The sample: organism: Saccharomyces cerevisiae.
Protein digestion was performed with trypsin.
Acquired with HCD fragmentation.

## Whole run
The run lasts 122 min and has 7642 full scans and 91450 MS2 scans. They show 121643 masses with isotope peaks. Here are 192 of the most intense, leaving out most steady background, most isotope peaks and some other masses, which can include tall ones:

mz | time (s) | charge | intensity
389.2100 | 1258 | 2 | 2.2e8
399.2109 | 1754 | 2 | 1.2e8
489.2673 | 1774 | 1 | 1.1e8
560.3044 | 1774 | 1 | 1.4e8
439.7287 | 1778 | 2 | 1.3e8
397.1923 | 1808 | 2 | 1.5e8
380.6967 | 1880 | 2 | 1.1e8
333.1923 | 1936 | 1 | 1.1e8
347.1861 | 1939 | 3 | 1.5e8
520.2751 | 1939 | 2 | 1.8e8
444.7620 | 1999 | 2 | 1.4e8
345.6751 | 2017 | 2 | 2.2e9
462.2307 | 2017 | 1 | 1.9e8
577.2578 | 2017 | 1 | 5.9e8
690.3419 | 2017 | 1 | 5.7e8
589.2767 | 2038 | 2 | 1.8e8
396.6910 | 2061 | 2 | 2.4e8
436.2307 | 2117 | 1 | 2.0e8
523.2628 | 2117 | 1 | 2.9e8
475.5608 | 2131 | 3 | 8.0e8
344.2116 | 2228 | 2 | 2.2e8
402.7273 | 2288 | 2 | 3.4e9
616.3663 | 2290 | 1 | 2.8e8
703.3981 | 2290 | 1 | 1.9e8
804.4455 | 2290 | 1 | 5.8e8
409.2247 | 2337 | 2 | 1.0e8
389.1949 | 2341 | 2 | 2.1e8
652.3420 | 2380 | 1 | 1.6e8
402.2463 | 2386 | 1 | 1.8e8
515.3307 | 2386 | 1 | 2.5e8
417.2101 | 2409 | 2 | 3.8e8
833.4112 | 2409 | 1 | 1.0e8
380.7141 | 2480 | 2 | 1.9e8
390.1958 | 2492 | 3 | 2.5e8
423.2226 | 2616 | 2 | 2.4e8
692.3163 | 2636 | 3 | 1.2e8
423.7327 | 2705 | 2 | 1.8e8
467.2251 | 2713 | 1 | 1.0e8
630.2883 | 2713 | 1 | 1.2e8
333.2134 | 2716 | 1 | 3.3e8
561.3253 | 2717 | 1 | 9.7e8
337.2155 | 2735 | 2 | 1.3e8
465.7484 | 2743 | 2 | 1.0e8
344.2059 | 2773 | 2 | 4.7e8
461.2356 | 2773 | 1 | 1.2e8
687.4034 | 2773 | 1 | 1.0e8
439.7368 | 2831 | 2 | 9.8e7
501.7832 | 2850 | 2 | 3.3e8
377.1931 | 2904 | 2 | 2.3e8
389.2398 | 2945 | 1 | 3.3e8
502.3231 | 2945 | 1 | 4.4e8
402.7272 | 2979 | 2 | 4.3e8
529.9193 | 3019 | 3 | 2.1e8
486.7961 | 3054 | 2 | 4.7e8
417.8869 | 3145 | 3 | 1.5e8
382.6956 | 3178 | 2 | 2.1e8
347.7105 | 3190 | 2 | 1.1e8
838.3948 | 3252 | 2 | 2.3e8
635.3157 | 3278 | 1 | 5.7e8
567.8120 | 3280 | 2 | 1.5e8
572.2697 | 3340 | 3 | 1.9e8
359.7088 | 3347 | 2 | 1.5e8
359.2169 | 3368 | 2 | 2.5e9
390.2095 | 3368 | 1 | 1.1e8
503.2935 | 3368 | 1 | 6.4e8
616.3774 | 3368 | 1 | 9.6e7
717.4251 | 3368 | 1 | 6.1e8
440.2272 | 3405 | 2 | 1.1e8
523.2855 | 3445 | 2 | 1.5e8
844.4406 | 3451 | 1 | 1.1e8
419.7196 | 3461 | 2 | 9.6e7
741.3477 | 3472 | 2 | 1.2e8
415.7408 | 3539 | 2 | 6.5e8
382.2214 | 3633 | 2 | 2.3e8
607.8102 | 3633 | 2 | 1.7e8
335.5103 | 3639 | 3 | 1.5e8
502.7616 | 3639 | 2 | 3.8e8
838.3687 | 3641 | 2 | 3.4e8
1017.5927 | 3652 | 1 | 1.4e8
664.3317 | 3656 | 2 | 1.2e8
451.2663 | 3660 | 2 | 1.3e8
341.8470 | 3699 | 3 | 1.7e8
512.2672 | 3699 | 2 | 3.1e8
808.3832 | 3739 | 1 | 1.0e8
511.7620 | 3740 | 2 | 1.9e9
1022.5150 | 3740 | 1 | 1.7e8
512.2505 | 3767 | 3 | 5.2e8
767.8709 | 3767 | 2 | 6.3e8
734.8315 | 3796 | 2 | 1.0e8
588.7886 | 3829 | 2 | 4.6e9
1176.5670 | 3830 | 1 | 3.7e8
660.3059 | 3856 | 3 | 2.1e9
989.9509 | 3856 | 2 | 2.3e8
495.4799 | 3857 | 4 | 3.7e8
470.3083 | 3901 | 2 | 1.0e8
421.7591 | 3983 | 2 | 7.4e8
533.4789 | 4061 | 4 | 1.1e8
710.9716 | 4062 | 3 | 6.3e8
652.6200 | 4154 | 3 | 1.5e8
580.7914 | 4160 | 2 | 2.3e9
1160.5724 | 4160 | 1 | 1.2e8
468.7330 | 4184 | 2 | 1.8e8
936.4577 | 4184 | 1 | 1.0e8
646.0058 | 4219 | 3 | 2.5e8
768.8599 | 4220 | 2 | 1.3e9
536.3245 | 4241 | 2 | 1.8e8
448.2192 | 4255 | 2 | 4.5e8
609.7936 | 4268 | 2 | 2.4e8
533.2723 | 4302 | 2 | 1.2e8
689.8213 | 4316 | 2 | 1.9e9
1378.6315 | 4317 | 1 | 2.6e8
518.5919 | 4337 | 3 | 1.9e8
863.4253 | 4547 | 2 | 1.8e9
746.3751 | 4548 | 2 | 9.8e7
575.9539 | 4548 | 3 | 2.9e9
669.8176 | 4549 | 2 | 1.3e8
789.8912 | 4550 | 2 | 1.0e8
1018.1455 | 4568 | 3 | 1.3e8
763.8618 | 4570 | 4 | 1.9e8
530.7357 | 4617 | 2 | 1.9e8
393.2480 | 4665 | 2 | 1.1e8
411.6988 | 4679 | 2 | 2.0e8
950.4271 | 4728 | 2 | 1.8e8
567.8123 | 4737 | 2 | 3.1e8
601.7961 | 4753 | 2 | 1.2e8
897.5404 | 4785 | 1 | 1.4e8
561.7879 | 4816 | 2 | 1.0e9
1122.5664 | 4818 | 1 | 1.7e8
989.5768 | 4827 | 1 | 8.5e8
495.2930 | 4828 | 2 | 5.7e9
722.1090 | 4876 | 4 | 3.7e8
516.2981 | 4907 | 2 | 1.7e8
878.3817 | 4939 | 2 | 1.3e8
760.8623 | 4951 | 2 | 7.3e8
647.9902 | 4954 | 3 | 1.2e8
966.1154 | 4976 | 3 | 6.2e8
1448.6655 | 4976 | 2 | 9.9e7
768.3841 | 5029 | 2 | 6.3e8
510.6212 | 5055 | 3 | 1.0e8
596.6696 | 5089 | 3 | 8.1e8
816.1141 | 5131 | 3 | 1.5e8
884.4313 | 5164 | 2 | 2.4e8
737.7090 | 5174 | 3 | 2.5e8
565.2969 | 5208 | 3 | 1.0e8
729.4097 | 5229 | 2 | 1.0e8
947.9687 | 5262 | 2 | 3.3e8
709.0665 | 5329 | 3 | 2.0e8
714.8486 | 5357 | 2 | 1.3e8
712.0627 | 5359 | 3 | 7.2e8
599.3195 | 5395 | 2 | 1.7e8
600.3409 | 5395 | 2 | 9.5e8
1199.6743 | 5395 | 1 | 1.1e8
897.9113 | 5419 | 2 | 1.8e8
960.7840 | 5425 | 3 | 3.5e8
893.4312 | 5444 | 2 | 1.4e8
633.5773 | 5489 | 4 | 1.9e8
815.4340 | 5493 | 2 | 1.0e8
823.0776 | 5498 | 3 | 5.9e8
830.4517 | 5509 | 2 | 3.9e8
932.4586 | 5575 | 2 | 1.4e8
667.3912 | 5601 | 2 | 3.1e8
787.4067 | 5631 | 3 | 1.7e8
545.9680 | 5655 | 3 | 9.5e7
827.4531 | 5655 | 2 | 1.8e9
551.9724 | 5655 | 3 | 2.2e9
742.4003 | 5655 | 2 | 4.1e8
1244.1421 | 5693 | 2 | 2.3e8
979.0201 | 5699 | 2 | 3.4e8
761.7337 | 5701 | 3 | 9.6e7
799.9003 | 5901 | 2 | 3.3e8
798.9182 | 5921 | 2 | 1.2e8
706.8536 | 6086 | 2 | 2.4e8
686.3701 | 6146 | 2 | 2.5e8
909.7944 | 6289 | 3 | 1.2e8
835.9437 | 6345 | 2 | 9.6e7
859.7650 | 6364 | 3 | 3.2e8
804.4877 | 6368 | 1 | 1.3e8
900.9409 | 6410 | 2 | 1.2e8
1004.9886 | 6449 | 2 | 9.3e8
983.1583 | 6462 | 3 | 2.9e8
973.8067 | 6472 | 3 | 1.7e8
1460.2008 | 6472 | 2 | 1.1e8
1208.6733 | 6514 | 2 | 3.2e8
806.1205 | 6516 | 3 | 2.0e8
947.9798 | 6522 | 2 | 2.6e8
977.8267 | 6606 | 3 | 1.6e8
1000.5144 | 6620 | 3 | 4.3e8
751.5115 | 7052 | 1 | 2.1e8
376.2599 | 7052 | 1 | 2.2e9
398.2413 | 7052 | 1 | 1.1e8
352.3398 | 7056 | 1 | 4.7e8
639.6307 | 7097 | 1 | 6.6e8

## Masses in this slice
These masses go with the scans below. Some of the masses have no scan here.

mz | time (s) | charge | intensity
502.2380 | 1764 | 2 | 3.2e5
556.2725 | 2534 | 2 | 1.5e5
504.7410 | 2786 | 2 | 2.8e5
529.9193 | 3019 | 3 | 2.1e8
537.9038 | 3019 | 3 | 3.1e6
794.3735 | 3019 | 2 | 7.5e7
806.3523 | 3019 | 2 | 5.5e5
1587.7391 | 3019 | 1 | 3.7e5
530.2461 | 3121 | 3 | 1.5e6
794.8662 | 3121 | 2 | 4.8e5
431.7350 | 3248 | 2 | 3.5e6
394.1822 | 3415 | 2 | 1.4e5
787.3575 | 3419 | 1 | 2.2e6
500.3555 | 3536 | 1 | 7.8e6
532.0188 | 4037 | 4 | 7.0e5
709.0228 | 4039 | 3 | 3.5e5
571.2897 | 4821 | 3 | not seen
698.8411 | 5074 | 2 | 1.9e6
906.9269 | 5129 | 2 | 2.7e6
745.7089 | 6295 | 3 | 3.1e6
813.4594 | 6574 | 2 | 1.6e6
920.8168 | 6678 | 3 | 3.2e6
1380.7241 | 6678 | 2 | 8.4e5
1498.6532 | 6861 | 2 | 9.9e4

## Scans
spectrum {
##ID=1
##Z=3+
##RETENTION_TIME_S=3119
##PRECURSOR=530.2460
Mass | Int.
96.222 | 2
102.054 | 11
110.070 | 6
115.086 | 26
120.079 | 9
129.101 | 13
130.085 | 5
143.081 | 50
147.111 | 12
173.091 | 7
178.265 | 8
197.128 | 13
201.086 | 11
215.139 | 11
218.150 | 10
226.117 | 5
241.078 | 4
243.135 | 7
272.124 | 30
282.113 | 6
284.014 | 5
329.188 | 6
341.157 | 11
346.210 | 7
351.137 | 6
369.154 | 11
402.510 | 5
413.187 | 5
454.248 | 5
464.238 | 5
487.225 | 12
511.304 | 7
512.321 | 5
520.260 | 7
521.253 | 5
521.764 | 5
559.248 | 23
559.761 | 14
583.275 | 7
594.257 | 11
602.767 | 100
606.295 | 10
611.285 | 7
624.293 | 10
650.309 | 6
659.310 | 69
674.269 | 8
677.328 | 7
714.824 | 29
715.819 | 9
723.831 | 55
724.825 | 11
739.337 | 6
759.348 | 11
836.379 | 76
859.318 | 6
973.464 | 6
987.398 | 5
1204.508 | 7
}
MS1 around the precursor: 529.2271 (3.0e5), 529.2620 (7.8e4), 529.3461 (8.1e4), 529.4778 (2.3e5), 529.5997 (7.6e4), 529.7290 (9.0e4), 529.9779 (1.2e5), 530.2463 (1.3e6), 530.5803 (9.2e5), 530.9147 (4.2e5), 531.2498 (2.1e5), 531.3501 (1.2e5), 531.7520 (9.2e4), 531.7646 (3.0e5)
Candidate: AAELSGSHPDYN(+0.98)QAK (0.95)
Matched peaks:
m/z 147.111: y1
m/z 218.150: y2
m/z 346.210: y3
m/z 624.293: y5
m/z 739.337: y6
m/z 836.379: y7
m/z 487.225: y8++
m/z 559.248: y10++
m/z 1204.508: y11
m/z 602.767: y11++
m/z 659.310: y12++
m/z 723.831: y13++
m/z 759.348: y14++
m/z 143.081: b2
m/z 272.124: b3
m/z 129.101: y1-H2O
m/z 130.085: y1-NH3
m/z 329.188: y3-NH3
m/z 594.257: y11-NH3++
m/z 650.309: y12-H2O++
m/z 714.824: y13-H2O++
m/z 115.086: a2
m/z 173.091: AE-CO internal
m/z 201.086: AE internal
m/z 215.139: EL-CO internal
m/z 243.135: EL internal
m/z 369.154: SGSH internal
m/z 102.054: E immonium
m/z 110.070: H immonium

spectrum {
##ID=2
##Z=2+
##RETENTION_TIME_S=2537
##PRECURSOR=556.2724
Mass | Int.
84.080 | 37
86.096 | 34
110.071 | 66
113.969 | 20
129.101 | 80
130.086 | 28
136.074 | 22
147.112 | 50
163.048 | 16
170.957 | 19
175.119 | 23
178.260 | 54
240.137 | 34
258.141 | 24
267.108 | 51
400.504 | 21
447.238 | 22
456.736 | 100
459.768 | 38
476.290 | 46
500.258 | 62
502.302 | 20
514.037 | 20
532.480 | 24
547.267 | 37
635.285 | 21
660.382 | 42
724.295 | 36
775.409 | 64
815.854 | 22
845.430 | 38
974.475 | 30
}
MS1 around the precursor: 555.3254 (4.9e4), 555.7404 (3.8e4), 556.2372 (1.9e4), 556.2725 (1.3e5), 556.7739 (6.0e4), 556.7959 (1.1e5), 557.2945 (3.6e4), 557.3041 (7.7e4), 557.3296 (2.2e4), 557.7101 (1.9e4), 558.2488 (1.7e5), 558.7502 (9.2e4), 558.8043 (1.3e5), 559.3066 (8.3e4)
Candidate: HEVEDNLQK (0.99)
Matched peaks:
m/z 147.112: y1
m/z 502.302: y4
m/z 845.430: y7
m/z 974.475: y8
m/z 267.108: b2
m/z 724.295: b6
m/z 129.101: y1-H2O
m/z 130.086: y1-NH3
m/z 258.141: y2-NH3
m/z 547.267: precursor-H2O++
m/z 84.080: K-NH3 immonium
m/z 86.096: L/I immonium
m/z 110.071: H immonium

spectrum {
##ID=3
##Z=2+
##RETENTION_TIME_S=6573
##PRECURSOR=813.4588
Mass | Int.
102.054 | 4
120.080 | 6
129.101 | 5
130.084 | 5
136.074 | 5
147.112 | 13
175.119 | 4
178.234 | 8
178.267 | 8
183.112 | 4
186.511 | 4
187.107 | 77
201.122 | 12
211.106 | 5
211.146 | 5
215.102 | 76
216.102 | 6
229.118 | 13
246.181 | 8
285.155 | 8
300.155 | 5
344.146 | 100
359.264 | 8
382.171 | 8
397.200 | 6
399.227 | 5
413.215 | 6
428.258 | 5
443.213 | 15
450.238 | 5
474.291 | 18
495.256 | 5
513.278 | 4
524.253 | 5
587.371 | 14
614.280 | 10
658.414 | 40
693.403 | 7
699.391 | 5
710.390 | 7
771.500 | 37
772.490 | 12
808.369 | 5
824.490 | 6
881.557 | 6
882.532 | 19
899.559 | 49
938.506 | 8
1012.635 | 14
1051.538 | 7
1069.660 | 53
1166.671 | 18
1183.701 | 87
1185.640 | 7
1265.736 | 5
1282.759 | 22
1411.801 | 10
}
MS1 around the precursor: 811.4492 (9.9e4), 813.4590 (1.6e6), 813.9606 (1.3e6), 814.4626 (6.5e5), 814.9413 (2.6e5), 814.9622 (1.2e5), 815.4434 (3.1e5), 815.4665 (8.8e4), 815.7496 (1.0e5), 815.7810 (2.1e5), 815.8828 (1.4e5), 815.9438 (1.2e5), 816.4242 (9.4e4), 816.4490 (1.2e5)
Candidate: DVEVNGLQIALDLVK (0.99)
Matched peaks:
m/z 147.112: y1
m/z 246.181: y2
m/z 359.264: y3
m/z 474.291: y4
m/z 587.371: y5
m/z 658.414: y6
m/z 771.500: y7
m/z 899.559: y8
m/z 1012.635: y9
m/z 1069.660: y10
m/z 1183.701: y11
m/z 1282.759: y12
m/z 1411.801: y13
m/z 215.102: b2
m/z 344.146: b3
m/z 443.213: b4
m/z 614.280: b6
m/z 129.101: y1-H2O
m/z 130.084: y1-NH3
m/z 881.557: y8-H2O
m/z 882.532: y8-NH3
m/z 1166.671: y11-NH3
m/z 1265.736: y12-NH3
m/z 187.107: a2
m/z 201.122: VE-CO internal
m/z 211.106: VE-H2O internal
m/z 229.118: VE internal
m/z 285.155: NGL internal
m/z 300.155: ALD internal
m/z 413.215: NGLQ internal
m/z 102.054: E immonium

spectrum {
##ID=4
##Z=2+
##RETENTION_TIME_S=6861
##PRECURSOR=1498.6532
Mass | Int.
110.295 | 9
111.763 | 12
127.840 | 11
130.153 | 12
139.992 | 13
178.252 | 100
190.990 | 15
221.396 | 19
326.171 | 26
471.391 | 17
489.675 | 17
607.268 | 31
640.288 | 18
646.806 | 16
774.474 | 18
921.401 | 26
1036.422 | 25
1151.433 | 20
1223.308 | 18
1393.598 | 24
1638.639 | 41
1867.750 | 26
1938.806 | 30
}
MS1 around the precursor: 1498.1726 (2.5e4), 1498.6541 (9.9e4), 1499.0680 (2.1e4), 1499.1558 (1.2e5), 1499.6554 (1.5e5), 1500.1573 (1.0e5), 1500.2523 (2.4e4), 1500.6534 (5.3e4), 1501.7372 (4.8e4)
Candidate: NSGFDPLDVLAMVEDELDDAQDSDETR (0.90)
Matched peaks:
m/z 607.268: y5
m/z 921.401: y8
m/z 1036.422: y9
m/z 1151.433: y10
m/z 1393.598: y12
m/z 1867.750: y16
m/z 1938.806: y17
m/z 326.171: DPL internal

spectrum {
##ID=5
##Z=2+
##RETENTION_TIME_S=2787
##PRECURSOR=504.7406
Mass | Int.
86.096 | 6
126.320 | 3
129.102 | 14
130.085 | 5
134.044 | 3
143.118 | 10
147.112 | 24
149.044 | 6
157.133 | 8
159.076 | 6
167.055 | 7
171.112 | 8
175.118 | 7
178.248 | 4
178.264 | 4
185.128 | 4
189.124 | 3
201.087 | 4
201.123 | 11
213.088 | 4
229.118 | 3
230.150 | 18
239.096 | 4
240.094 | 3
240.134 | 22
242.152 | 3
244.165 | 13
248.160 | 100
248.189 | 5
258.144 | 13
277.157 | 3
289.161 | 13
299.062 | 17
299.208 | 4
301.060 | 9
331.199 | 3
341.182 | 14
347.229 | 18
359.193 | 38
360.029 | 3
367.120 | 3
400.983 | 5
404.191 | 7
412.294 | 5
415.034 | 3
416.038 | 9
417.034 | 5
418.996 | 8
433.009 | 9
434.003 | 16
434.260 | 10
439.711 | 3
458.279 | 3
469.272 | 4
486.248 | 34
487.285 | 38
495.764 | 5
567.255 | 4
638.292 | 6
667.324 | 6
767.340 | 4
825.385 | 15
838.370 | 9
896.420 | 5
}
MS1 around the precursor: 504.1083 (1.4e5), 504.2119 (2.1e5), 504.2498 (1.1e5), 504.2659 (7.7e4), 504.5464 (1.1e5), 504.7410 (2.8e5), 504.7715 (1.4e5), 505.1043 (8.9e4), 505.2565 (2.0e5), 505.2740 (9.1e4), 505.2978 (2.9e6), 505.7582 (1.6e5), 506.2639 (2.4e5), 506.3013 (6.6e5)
Candidate: AVAEAYN(+0.98)NR (0.85)
Matched peaks:
m/z 175.118: y1
m/z 289.161: y2
m/z 404.191: y3
m/z 567.255: y4
m/z 638.292: y5
m/z 767.340: y6
m/z 838.370: y7
m/z 171.112: b2
m/z 242.152: b3
m/z 143.118: a2

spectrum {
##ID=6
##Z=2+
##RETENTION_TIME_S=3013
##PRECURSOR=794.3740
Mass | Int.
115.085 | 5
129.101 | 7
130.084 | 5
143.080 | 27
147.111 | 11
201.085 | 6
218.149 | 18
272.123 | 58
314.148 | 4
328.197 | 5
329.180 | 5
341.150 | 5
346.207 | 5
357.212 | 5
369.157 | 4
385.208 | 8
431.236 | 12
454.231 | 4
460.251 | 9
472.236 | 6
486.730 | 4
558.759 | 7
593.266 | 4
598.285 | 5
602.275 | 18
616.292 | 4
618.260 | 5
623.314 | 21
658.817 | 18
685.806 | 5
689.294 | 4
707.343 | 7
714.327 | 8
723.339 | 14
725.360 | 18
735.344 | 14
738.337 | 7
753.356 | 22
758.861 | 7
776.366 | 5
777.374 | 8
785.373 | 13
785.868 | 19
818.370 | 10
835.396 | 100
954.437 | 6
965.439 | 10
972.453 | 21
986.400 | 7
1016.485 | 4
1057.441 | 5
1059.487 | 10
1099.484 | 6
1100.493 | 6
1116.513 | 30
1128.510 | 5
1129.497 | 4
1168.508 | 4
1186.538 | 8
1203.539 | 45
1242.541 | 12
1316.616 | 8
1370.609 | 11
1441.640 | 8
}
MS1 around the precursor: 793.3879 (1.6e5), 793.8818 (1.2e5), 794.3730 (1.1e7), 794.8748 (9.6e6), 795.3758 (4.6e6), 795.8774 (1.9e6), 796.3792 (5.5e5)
Against scan 1, this peptide measures about 0.98 Da lighter. Shared peaks include scan 1's b2, b3, y1, y2 and y3. Shifted by that mass, divided by the ion's charge: that scan's y5 to 623.314, y6 to 738.337, y7 to 835.396, y8++ to 486.730, y10++ to 558.759.
Candidate: AAELSGSHPDYNQAK (0.99)
Matched peaks:
m/z 147.111: y1
m/z 218.149: y2
m/z 346.207: y3
m/z 460.251: y4
m/z 623.314: y5
m/z 738.337: y6
m/z 835.396: y7
m/z 972.453: y8
m/z 486.730: y8++
m/z 1059.487: y9
m/z 1116.513: y10
m/z 558.759: y10++
m/z 1203.539: y11
m/z 602.275: y11++
m/z 1316.616: y12
m/z 658.817: y12++
m/z 723.339: y13++
m/z 758.861: y14++
m/z 143.080: b2
m/z 272.123: b3
m/z 385.208: b4
m/z 472.236: b5
m/z 616.292: b7
m/z 753.356: b8
m/z 965.439: b10
m/z 1128.510: b11
m/z 1242.541: b12
m/z 1370.609: b13
m/z 685.806: b13++
m/z 1441.640: b14
m/z 129.101: y1-H2O
m/z 130.084: y1-NH3
m/z 328.197: y3-H2O
m/z 329.180: y3-NH3
m/z 818.370: y7-NH3
m/z 954.437: y8-H2O
m/z 1099.484: y10-NH3
m/z 593.266: y11-H2O++
m/z 714.327: y13-H2O++
m/z 454.231: b5-H2O
m/z 598.285: b7-H2O
m/z 735.344: b8-H2O
m/z 115.085: a2
m/z 357.212: a4
m/z 725.360: a8
m/z 785.373: precursor-H2O++
m/z 785.868: precursor-NH3++
m/z 314.148: NQA internal
m/z 689.294: PDYNQA internal
m/z 1100.493: y10-NH3 iso1

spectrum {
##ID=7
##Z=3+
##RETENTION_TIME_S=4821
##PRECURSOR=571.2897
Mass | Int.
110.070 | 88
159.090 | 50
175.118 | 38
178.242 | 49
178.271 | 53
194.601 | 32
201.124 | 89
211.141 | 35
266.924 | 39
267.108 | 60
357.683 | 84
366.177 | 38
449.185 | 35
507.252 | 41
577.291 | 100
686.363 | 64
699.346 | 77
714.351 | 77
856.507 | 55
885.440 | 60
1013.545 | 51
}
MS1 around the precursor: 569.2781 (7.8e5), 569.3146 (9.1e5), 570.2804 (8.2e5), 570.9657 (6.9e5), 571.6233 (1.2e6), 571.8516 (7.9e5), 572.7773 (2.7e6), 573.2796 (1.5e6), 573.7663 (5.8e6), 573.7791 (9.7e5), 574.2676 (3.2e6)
Candidate: HEVYGIWIHTVSDR (0.99)
Matched peaks:
m/z 175.118: y1
m/z 577.291: y5
m/z 714.351: y6
m/z 357.683: y6++
m/z 507.252: y8++
m/z 267.108: b2
m/z 366.177: b3
m/z 699.346: b6
m/z 885.440: b7
m/z 201.124: TV internal
m/z 110.070: H immonium
m/z 159.090: W immonium

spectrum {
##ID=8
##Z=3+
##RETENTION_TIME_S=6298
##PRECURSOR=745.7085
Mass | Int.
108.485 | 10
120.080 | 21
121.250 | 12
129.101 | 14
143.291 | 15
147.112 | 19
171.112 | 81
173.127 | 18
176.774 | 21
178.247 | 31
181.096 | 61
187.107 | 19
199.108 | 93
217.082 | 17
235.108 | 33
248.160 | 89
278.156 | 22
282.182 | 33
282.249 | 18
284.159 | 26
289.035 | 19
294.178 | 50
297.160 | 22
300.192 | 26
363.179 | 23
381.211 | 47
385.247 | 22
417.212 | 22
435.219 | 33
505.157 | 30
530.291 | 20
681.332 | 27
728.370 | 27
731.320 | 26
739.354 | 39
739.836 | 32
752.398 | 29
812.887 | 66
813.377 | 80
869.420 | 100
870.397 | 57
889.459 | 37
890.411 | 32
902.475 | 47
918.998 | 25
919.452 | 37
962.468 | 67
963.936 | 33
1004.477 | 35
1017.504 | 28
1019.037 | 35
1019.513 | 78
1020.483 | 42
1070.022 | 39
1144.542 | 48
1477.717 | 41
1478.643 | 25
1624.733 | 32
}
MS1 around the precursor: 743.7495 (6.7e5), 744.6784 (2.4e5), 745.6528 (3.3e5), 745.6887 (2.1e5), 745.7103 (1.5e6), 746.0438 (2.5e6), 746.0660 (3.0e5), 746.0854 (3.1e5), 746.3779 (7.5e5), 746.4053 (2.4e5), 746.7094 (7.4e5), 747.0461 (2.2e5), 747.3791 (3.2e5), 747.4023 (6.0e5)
Candidate: PTLSVLFC[+71.0371]GEIDHFKNDTK (0.90)
Matched peaks:
m/z 147.112: y1
m/z 248.160: y2
m/z 752.398: y6
m/z 889.459: y7
m/z 1004.477: y8
m/z 739.354: y12++
m/z 1624.733: y13
m/z 812.887: y13++
m/z 869.420: y14++
m/z 962.468: y16++
m/z 199.108: b2
m/z 181.096: b2-H2O
m/z 294.178: b3-H2O
m/z 381.211: b4-H2O
m/z 171.112: a2
m/z 187.107: SV internal
m/z 217.082: DT internal
m/z 282.182: LSV-H2O internal
m/z 300.192: LSV internal
m/z 120.080: F immonium

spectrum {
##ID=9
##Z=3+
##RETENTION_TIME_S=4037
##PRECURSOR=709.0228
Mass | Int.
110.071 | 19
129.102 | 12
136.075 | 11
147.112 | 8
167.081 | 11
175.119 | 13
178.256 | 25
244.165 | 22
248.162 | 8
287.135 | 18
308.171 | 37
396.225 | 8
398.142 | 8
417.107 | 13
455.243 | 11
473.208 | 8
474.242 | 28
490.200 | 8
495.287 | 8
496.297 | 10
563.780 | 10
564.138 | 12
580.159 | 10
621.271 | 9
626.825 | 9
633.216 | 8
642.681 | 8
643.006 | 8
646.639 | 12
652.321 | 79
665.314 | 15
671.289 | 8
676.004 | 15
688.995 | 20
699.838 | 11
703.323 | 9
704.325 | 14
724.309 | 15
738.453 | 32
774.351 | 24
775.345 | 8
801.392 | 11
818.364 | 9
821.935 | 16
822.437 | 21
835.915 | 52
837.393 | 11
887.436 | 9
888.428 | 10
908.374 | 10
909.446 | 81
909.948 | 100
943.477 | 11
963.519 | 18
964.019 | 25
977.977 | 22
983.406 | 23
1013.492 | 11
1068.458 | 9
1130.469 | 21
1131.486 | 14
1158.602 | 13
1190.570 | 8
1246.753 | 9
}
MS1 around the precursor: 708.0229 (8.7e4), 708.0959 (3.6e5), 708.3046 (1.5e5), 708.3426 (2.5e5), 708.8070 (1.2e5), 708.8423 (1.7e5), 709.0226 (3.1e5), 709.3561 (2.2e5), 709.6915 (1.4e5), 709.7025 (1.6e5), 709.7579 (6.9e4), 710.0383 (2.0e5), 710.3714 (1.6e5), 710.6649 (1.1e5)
Candidate: VAHFANDRVDIIANDQGNR (0.99)
Matched peaks:
m/z 175.119: y1
m/z 474.242: y4
m/z 774.351: y7
m/z 887.436: y8
m/z 835.915: y15++
m/z 909.446: y16++
m/z 977.977: y17++
m/z 652.321: y17+++
m/z 1013.492: y18++
m/z 676.004: y18+++
m/z 308.171: b3
m/z 455.243: b4
m/z 909.948: b17-H2O++
m/z 110.071: H immonium

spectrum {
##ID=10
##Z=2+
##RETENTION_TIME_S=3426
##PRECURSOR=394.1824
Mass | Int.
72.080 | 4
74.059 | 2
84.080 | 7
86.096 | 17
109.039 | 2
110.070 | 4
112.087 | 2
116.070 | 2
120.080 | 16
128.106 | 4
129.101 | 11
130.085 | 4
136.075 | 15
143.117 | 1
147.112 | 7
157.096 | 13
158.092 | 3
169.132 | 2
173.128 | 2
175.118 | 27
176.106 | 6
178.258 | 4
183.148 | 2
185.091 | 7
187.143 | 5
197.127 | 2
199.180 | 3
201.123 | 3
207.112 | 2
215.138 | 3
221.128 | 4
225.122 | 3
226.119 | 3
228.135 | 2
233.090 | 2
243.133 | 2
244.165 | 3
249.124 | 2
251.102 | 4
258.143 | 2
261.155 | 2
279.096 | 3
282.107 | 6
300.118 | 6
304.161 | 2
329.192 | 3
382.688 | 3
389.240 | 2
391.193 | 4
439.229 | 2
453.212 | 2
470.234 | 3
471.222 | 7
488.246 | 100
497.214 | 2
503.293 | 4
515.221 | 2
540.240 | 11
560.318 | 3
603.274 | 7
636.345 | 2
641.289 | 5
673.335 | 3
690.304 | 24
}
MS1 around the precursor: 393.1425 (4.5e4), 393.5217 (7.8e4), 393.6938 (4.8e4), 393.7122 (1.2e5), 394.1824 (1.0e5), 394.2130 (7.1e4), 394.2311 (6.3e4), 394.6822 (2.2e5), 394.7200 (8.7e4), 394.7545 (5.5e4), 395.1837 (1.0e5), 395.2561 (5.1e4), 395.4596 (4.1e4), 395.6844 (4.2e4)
Candidate: PSDPSER (0.99)
Matched peaks:
m/z 175.118: y1
m/z 304.161: y2
m/z 391.193: y3
m/z 488.246: y4
m/z 603.274: y5
m/z 690.304: y6
m/z 185.091: b2
m/z 300.118: b3
m/z 158.092: y1-NH3
m/z 470.234: y4-H2O
m/z 471.222: y4-NH3
m/z 282.107: b3-H2O
m/z 157.096: a2
m/z 112.087: R-NH3 immonium

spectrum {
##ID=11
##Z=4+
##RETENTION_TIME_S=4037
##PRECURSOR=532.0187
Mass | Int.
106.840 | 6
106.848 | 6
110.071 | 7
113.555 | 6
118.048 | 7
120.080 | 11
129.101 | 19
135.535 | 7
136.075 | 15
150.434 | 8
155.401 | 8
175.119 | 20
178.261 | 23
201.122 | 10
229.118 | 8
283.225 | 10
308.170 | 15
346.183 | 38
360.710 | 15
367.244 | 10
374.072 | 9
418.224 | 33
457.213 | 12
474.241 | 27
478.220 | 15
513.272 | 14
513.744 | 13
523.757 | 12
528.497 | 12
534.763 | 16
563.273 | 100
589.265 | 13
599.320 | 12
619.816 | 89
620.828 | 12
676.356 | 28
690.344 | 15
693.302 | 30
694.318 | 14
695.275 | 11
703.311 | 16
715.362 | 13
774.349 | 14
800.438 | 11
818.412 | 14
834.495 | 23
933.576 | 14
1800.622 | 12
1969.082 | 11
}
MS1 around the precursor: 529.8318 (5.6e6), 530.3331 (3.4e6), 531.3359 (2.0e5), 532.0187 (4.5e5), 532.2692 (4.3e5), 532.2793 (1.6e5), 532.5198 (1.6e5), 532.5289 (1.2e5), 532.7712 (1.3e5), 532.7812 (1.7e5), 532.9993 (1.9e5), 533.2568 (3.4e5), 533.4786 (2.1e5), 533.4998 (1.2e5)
Same neutral mass as scan 9, at another charge and at about the same time. Recurring here: that scan's b3, y1, y4 and y7.
Candidate: VAHFANDRVDIIANDQGNR (0.99)
Matched peaks:
m/z 175.119: y1
m/z 346.183: y3
m/z 474.241: y4
m/z 589.265: y5
m/z 703.311: y6
m/z 774.349: y7
m/z 308.170: b3
m/z 563.273: b10++
m/z 619.816: b11++
m/z 676.356: b12++
m/z 457.213: y4-NH3
m/z 201.122: DI-CO internal
m/z 229.118: DI internal
m/z 110.071: H immonium
m/z 120.080: F immonium

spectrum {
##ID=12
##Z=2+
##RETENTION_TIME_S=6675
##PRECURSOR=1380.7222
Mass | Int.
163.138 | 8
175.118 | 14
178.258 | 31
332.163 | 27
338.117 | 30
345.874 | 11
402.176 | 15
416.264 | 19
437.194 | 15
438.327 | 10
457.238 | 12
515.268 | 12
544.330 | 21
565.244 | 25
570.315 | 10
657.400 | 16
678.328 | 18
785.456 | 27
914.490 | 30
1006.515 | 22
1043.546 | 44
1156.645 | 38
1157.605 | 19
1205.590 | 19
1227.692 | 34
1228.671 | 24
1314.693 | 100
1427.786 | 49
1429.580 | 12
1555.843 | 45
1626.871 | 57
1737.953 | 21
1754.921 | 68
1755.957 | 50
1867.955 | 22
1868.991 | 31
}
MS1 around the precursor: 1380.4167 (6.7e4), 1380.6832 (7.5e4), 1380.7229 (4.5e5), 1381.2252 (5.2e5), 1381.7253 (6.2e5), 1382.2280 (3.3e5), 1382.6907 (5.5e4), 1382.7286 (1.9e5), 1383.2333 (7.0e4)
Candidate: YC[+71.0371]VQLSQIQAQISALEEQLQQIR (0.90)
Matched peaks:
m/z 175.118: y1
m/z 416.264: y3
m/z 544.330: y4
m/z 657.400: y5
m/z 785.456: y6
m/z 914.490: y7
m/z 1043.546: y8
m/z 1156.645: y9
m/z 1227.692: y10
m/z 1314.693: y11
m/z 1427.786: y12
m/z 1555.843: y13
m/z 1626.871: y14
m/z 1754.921: y15
m/z 338.117: b2
m/z 565.244: b4
m/z 678.328: b5
m/z 1006.515: b8
m/z 1205.590: b10
m/z 457.238: QLSQ internal
m/z 515.268: C[+71.0371]VQL internal

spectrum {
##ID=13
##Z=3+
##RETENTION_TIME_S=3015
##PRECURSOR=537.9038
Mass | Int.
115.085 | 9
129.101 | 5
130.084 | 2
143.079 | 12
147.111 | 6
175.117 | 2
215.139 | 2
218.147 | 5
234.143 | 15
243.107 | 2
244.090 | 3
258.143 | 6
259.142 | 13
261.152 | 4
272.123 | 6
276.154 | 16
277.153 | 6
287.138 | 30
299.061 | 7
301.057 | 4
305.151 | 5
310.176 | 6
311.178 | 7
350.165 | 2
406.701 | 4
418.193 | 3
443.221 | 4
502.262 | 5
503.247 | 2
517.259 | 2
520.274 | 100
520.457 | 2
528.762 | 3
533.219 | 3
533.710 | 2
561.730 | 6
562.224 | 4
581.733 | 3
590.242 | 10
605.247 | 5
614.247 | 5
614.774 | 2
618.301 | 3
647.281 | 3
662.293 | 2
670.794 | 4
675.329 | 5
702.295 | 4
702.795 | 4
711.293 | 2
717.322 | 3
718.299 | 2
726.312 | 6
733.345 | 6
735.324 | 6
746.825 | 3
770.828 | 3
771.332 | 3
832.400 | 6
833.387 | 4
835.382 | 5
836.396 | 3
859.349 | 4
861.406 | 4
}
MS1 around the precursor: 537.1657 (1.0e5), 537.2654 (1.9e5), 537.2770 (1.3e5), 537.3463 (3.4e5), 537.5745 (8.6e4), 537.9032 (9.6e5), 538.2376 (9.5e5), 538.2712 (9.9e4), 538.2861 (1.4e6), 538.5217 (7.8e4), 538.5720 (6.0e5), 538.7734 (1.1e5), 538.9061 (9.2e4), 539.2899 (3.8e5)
Relative to scan 6, the neutral mass is about 23.96 Da heavier. Shared peaks include that scan's b2, b3, y1 and y2. Shifted by that mass, divided by the ion's charge: that scan's y7 to 859.349, y11++ to 614.247, y12++ to 670.794, y13++ to 735.324, y14++ to 770.828.
Candidate: AAELSGSHPDYNQAK and an aluminium ion in place of three protons (+23.958 Da), position not fixed by the fragments (0.90)
Matched peaks:
m/z 147.111: y1
m/z 218.147: y2
m/z 859.349: y7
m/z 614.247: y11++
m/z 670.794: y12++
m/z 735.324: y13++
m/z 770.828: y14++
m/z 143.079: b2
m/z 272.123: b3
m/z 129.101: y1-H2O
m/z 130.084: y1-NH3
m/z 443.221: y4-NH3
m/z 533.219: y9-H2O++
m/z 533.710: y9-NH3++
m/z 561.730: y10-H2O++
m/z 562.224: y10-NH3++
m/z 605.247: y11-H2O++
m/z 662.293: y12-NH3++
m/z 726.312: y13-H2O++
m/z 832.400: b9-H2O
m/z 115.085: a2
m/z 258.143: LSG internal
m/z 771.332: y14++ iso1

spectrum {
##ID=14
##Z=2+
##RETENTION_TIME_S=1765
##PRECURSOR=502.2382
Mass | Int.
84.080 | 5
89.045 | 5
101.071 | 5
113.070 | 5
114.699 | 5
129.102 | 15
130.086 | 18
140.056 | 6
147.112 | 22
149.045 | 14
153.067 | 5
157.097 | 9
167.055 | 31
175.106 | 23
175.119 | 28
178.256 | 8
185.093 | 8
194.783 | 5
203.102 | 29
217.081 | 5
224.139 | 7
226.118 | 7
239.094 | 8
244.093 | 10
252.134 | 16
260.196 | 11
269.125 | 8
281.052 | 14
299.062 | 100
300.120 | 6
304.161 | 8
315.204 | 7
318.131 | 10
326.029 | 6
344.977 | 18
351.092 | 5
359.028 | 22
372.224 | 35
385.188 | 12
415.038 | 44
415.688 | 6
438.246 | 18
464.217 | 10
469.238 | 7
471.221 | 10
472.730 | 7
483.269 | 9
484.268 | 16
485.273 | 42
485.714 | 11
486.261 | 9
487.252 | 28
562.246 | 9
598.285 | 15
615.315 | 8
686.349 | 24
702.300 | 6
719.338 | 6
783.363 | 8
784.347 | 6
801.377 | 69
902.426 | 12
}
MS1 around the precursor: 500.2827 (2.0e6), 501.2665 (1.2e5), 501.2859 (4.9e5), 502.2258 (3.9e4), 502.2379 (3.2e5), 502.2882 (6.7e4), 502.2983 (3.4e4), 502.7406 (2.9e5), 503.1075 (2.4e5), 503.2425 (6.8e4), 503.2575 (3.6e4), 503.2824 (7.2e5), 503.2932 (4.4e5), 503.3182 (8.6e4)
Candidate: TTDAQN(+0.98)GPAK (0.99)
Matched peaks:
m/z 147.112: y1
m/z 315.204: y3
m/z 372.224: y4
m/z 487.252: y5
m/z 615.315: y6
m/z 686.349: y7
m/z 801.377: y8
m/z 902.426: y9
m/z 203.102: b2
m/z 318.131: b3
m/z 129.102: y1-H2O
m/z 130.086: y1-NH3
m/z 598.285: y6-NH3
m/z 783.363: y8-H2O
m/z 784.347: y8-NH3
m/z 185.093: b2-H2O
m/z 300.120: b3-H2O
m/z 175.106: a2
m/z 226.118: GPA internal
m/z 84.080: K-NH3 immonium
m/z 101.071: Q immonium

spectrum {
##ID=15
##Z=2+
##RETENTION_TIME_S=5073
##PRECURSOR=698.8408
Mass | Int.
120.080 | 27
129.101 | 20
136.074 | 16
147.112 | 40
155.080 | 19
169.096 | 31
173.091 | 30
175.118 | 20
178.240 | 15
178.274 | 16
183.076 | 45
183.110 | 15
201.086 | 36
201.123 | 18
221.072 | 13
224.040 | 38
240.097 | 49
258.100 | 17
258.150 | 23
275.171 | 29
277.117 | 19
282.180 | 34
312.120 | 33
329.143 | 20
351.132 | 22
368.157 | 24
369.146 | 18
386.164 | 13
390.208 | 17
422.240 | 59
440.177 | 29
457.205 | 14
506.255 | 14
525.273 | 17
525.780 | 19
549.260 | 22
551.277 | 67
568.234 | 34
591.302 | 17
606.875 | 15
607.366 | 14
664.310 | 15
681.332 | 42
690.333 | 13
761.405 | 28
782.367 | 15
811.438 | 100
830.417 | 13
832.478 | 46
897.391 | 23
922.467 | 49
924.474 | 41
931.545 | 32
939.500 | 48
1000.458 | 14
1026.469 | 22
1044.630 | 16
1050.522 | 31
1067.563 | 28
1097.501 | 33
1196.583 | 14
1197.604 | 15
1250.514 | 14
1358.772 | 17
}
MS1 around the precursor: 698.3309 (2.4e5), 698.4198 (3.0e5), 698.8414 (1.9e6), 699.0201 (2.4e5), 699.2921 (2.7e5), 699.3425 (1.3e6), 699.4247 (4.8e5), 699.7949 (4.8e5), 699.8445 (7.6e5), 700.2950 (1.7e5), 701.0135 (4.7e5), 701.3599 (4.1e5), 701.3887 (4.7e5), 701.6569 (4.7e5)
Candidate: EAEQQLFEFQK (0.99)
Matched peaks:
m/z 147.112: y1
m/z 275.171: y2
m/z 422.240: y3
m/z 551.277: y4
m/z 811.438: y6
m/z 939.500: y7
m/z 1067.563: y8
m/z 1196.583: y9
m/z 201.086: b2
m/z 129.101: y1-H2O
m/z 258.150: y2-NH3
m/z 922.467: y7-NH3
m/z 1050.522: y8-NH3
m/z 525.273: y8-H2O++
m/z 183.076: b2-H2O
m/z 312.120: b3-H2O
m/z 440.177: b4-H2O
m/z 568.234: b5-H2O
m/z 681.332: b6-H2O
m/z 173.091: a2
m/z 690.333: precursor-NH3++
m/z 277.117: FE internal
m/z 329.143: AEQ internal
m/z 368.157: EQQ-H2O internal
m/z 386.164: EQQ internal
m/z 457.205: AEQQ internal
m/z 120.080: F immonium
m/z 525.780: y8-H2O++ iso1

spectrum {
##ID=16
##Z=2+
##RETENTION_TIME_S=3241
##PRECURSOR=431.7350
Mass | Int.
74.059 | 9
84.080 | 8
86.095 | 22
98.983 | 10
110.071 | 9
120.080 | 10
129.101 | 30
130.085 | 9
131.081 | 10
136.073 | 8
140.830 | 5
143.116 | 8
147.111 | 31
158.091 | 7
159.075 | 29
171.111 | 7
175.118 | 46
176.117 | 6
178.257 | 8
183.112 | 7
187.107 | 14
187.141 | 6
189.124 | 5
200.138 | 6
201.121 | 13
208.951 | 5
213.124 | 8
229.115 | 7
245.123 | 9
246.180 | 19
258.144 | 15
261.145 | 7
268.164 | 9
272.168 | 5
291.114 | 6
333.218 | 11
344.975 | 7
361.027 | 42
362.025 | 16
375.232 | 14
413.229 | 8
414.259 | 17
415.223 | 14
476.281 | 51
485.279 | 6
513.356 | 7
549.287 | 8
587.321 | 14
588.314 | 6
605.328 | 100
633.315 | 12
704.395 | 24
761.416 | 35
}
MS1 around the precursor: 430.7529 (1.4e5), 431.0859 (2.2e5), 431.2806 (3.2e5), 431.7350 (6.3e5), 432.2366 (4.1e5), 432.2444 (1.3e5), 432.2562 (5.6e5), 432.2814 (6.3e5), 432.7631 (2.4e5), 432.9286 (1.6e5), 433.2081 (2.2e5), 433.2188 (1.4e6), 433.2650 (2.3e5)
Candidate: TGVETSLR (0.99)
Matched peaks:
m/z 175.118: y1
m/z 375.232: y3
m/z 476.281: y4
m/z 605.328: y5
m/z 704.395: y6
m/z 761.416: y7
m/z 159.075: b2
m/z 258.144: b3
m/z 158.091: y1-NH3
m/z 587.321: y5-H2O
m/z 74.059: a1
m/z 131.081: a2
m/z 183.112: SL-H2O internal
m/z 201.121: SL internal
m/z 86.095: L/I immonium

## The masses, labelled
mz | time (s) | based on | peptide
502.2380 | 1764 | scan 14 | TTDAQN(+0.98)GPAK
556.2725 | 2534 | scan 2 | HEVEDNLQK
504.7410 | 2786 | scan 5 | AVAEAYN(+0.98)NR
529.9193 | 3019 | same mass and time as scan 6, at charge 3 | AAELSGSHPDYNQAK
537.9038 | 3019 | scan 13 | AAELSGSHPDYNQAK with an aluminium ion in place of three protons (+23.958 Da) (unlocalised)
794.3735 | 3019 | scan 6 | AAELSGSHPDYNQAK
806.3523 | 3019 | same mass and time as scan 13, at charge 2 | AAELSGSHPDYNQAK with an aluminium ion in place of three protons (+23.958 Da) (unlocalised)
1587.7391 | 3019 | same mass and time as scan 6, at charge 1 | AAELSGSHPDYNQAK
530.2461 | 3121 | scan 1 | AAELSGSHPDYN(+0.98)QAK
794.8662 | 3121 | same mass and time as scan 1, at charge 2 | AAELSGSHPDYN(+0.98)QAK
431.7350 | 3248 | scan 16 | TGVETSLR
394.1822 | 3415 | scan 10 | PSDPSER
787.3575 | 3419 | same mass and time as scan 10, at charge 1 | PSDPSER
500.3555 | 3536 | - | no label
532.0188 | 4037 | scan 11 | VAHFANDRVDIIANDQGNR
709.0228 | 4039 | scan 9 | VAHFANDRVDIIANDQGNR
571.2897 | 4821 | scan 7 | HEVYGIWIHTVSDR
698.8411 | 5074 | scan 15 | EAEQQLFEFQK
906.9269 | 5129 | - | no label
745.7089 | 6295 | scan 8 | PTLSVLFC[+71.0371]GEIDHFKNDTK
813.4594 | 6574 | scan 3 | DVEVNGLQIALDLVK
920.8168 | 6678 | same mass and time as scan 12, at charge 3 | YC[+71.0371]VQLSQIQAQISALEEQLQQIR
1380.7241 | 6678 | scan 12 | YC[+71.0371]VQLSQIQAQISALEEQLQQIR
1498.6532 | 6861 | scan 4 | NSGFDPLDVLAMVEDELDDAQDSDETR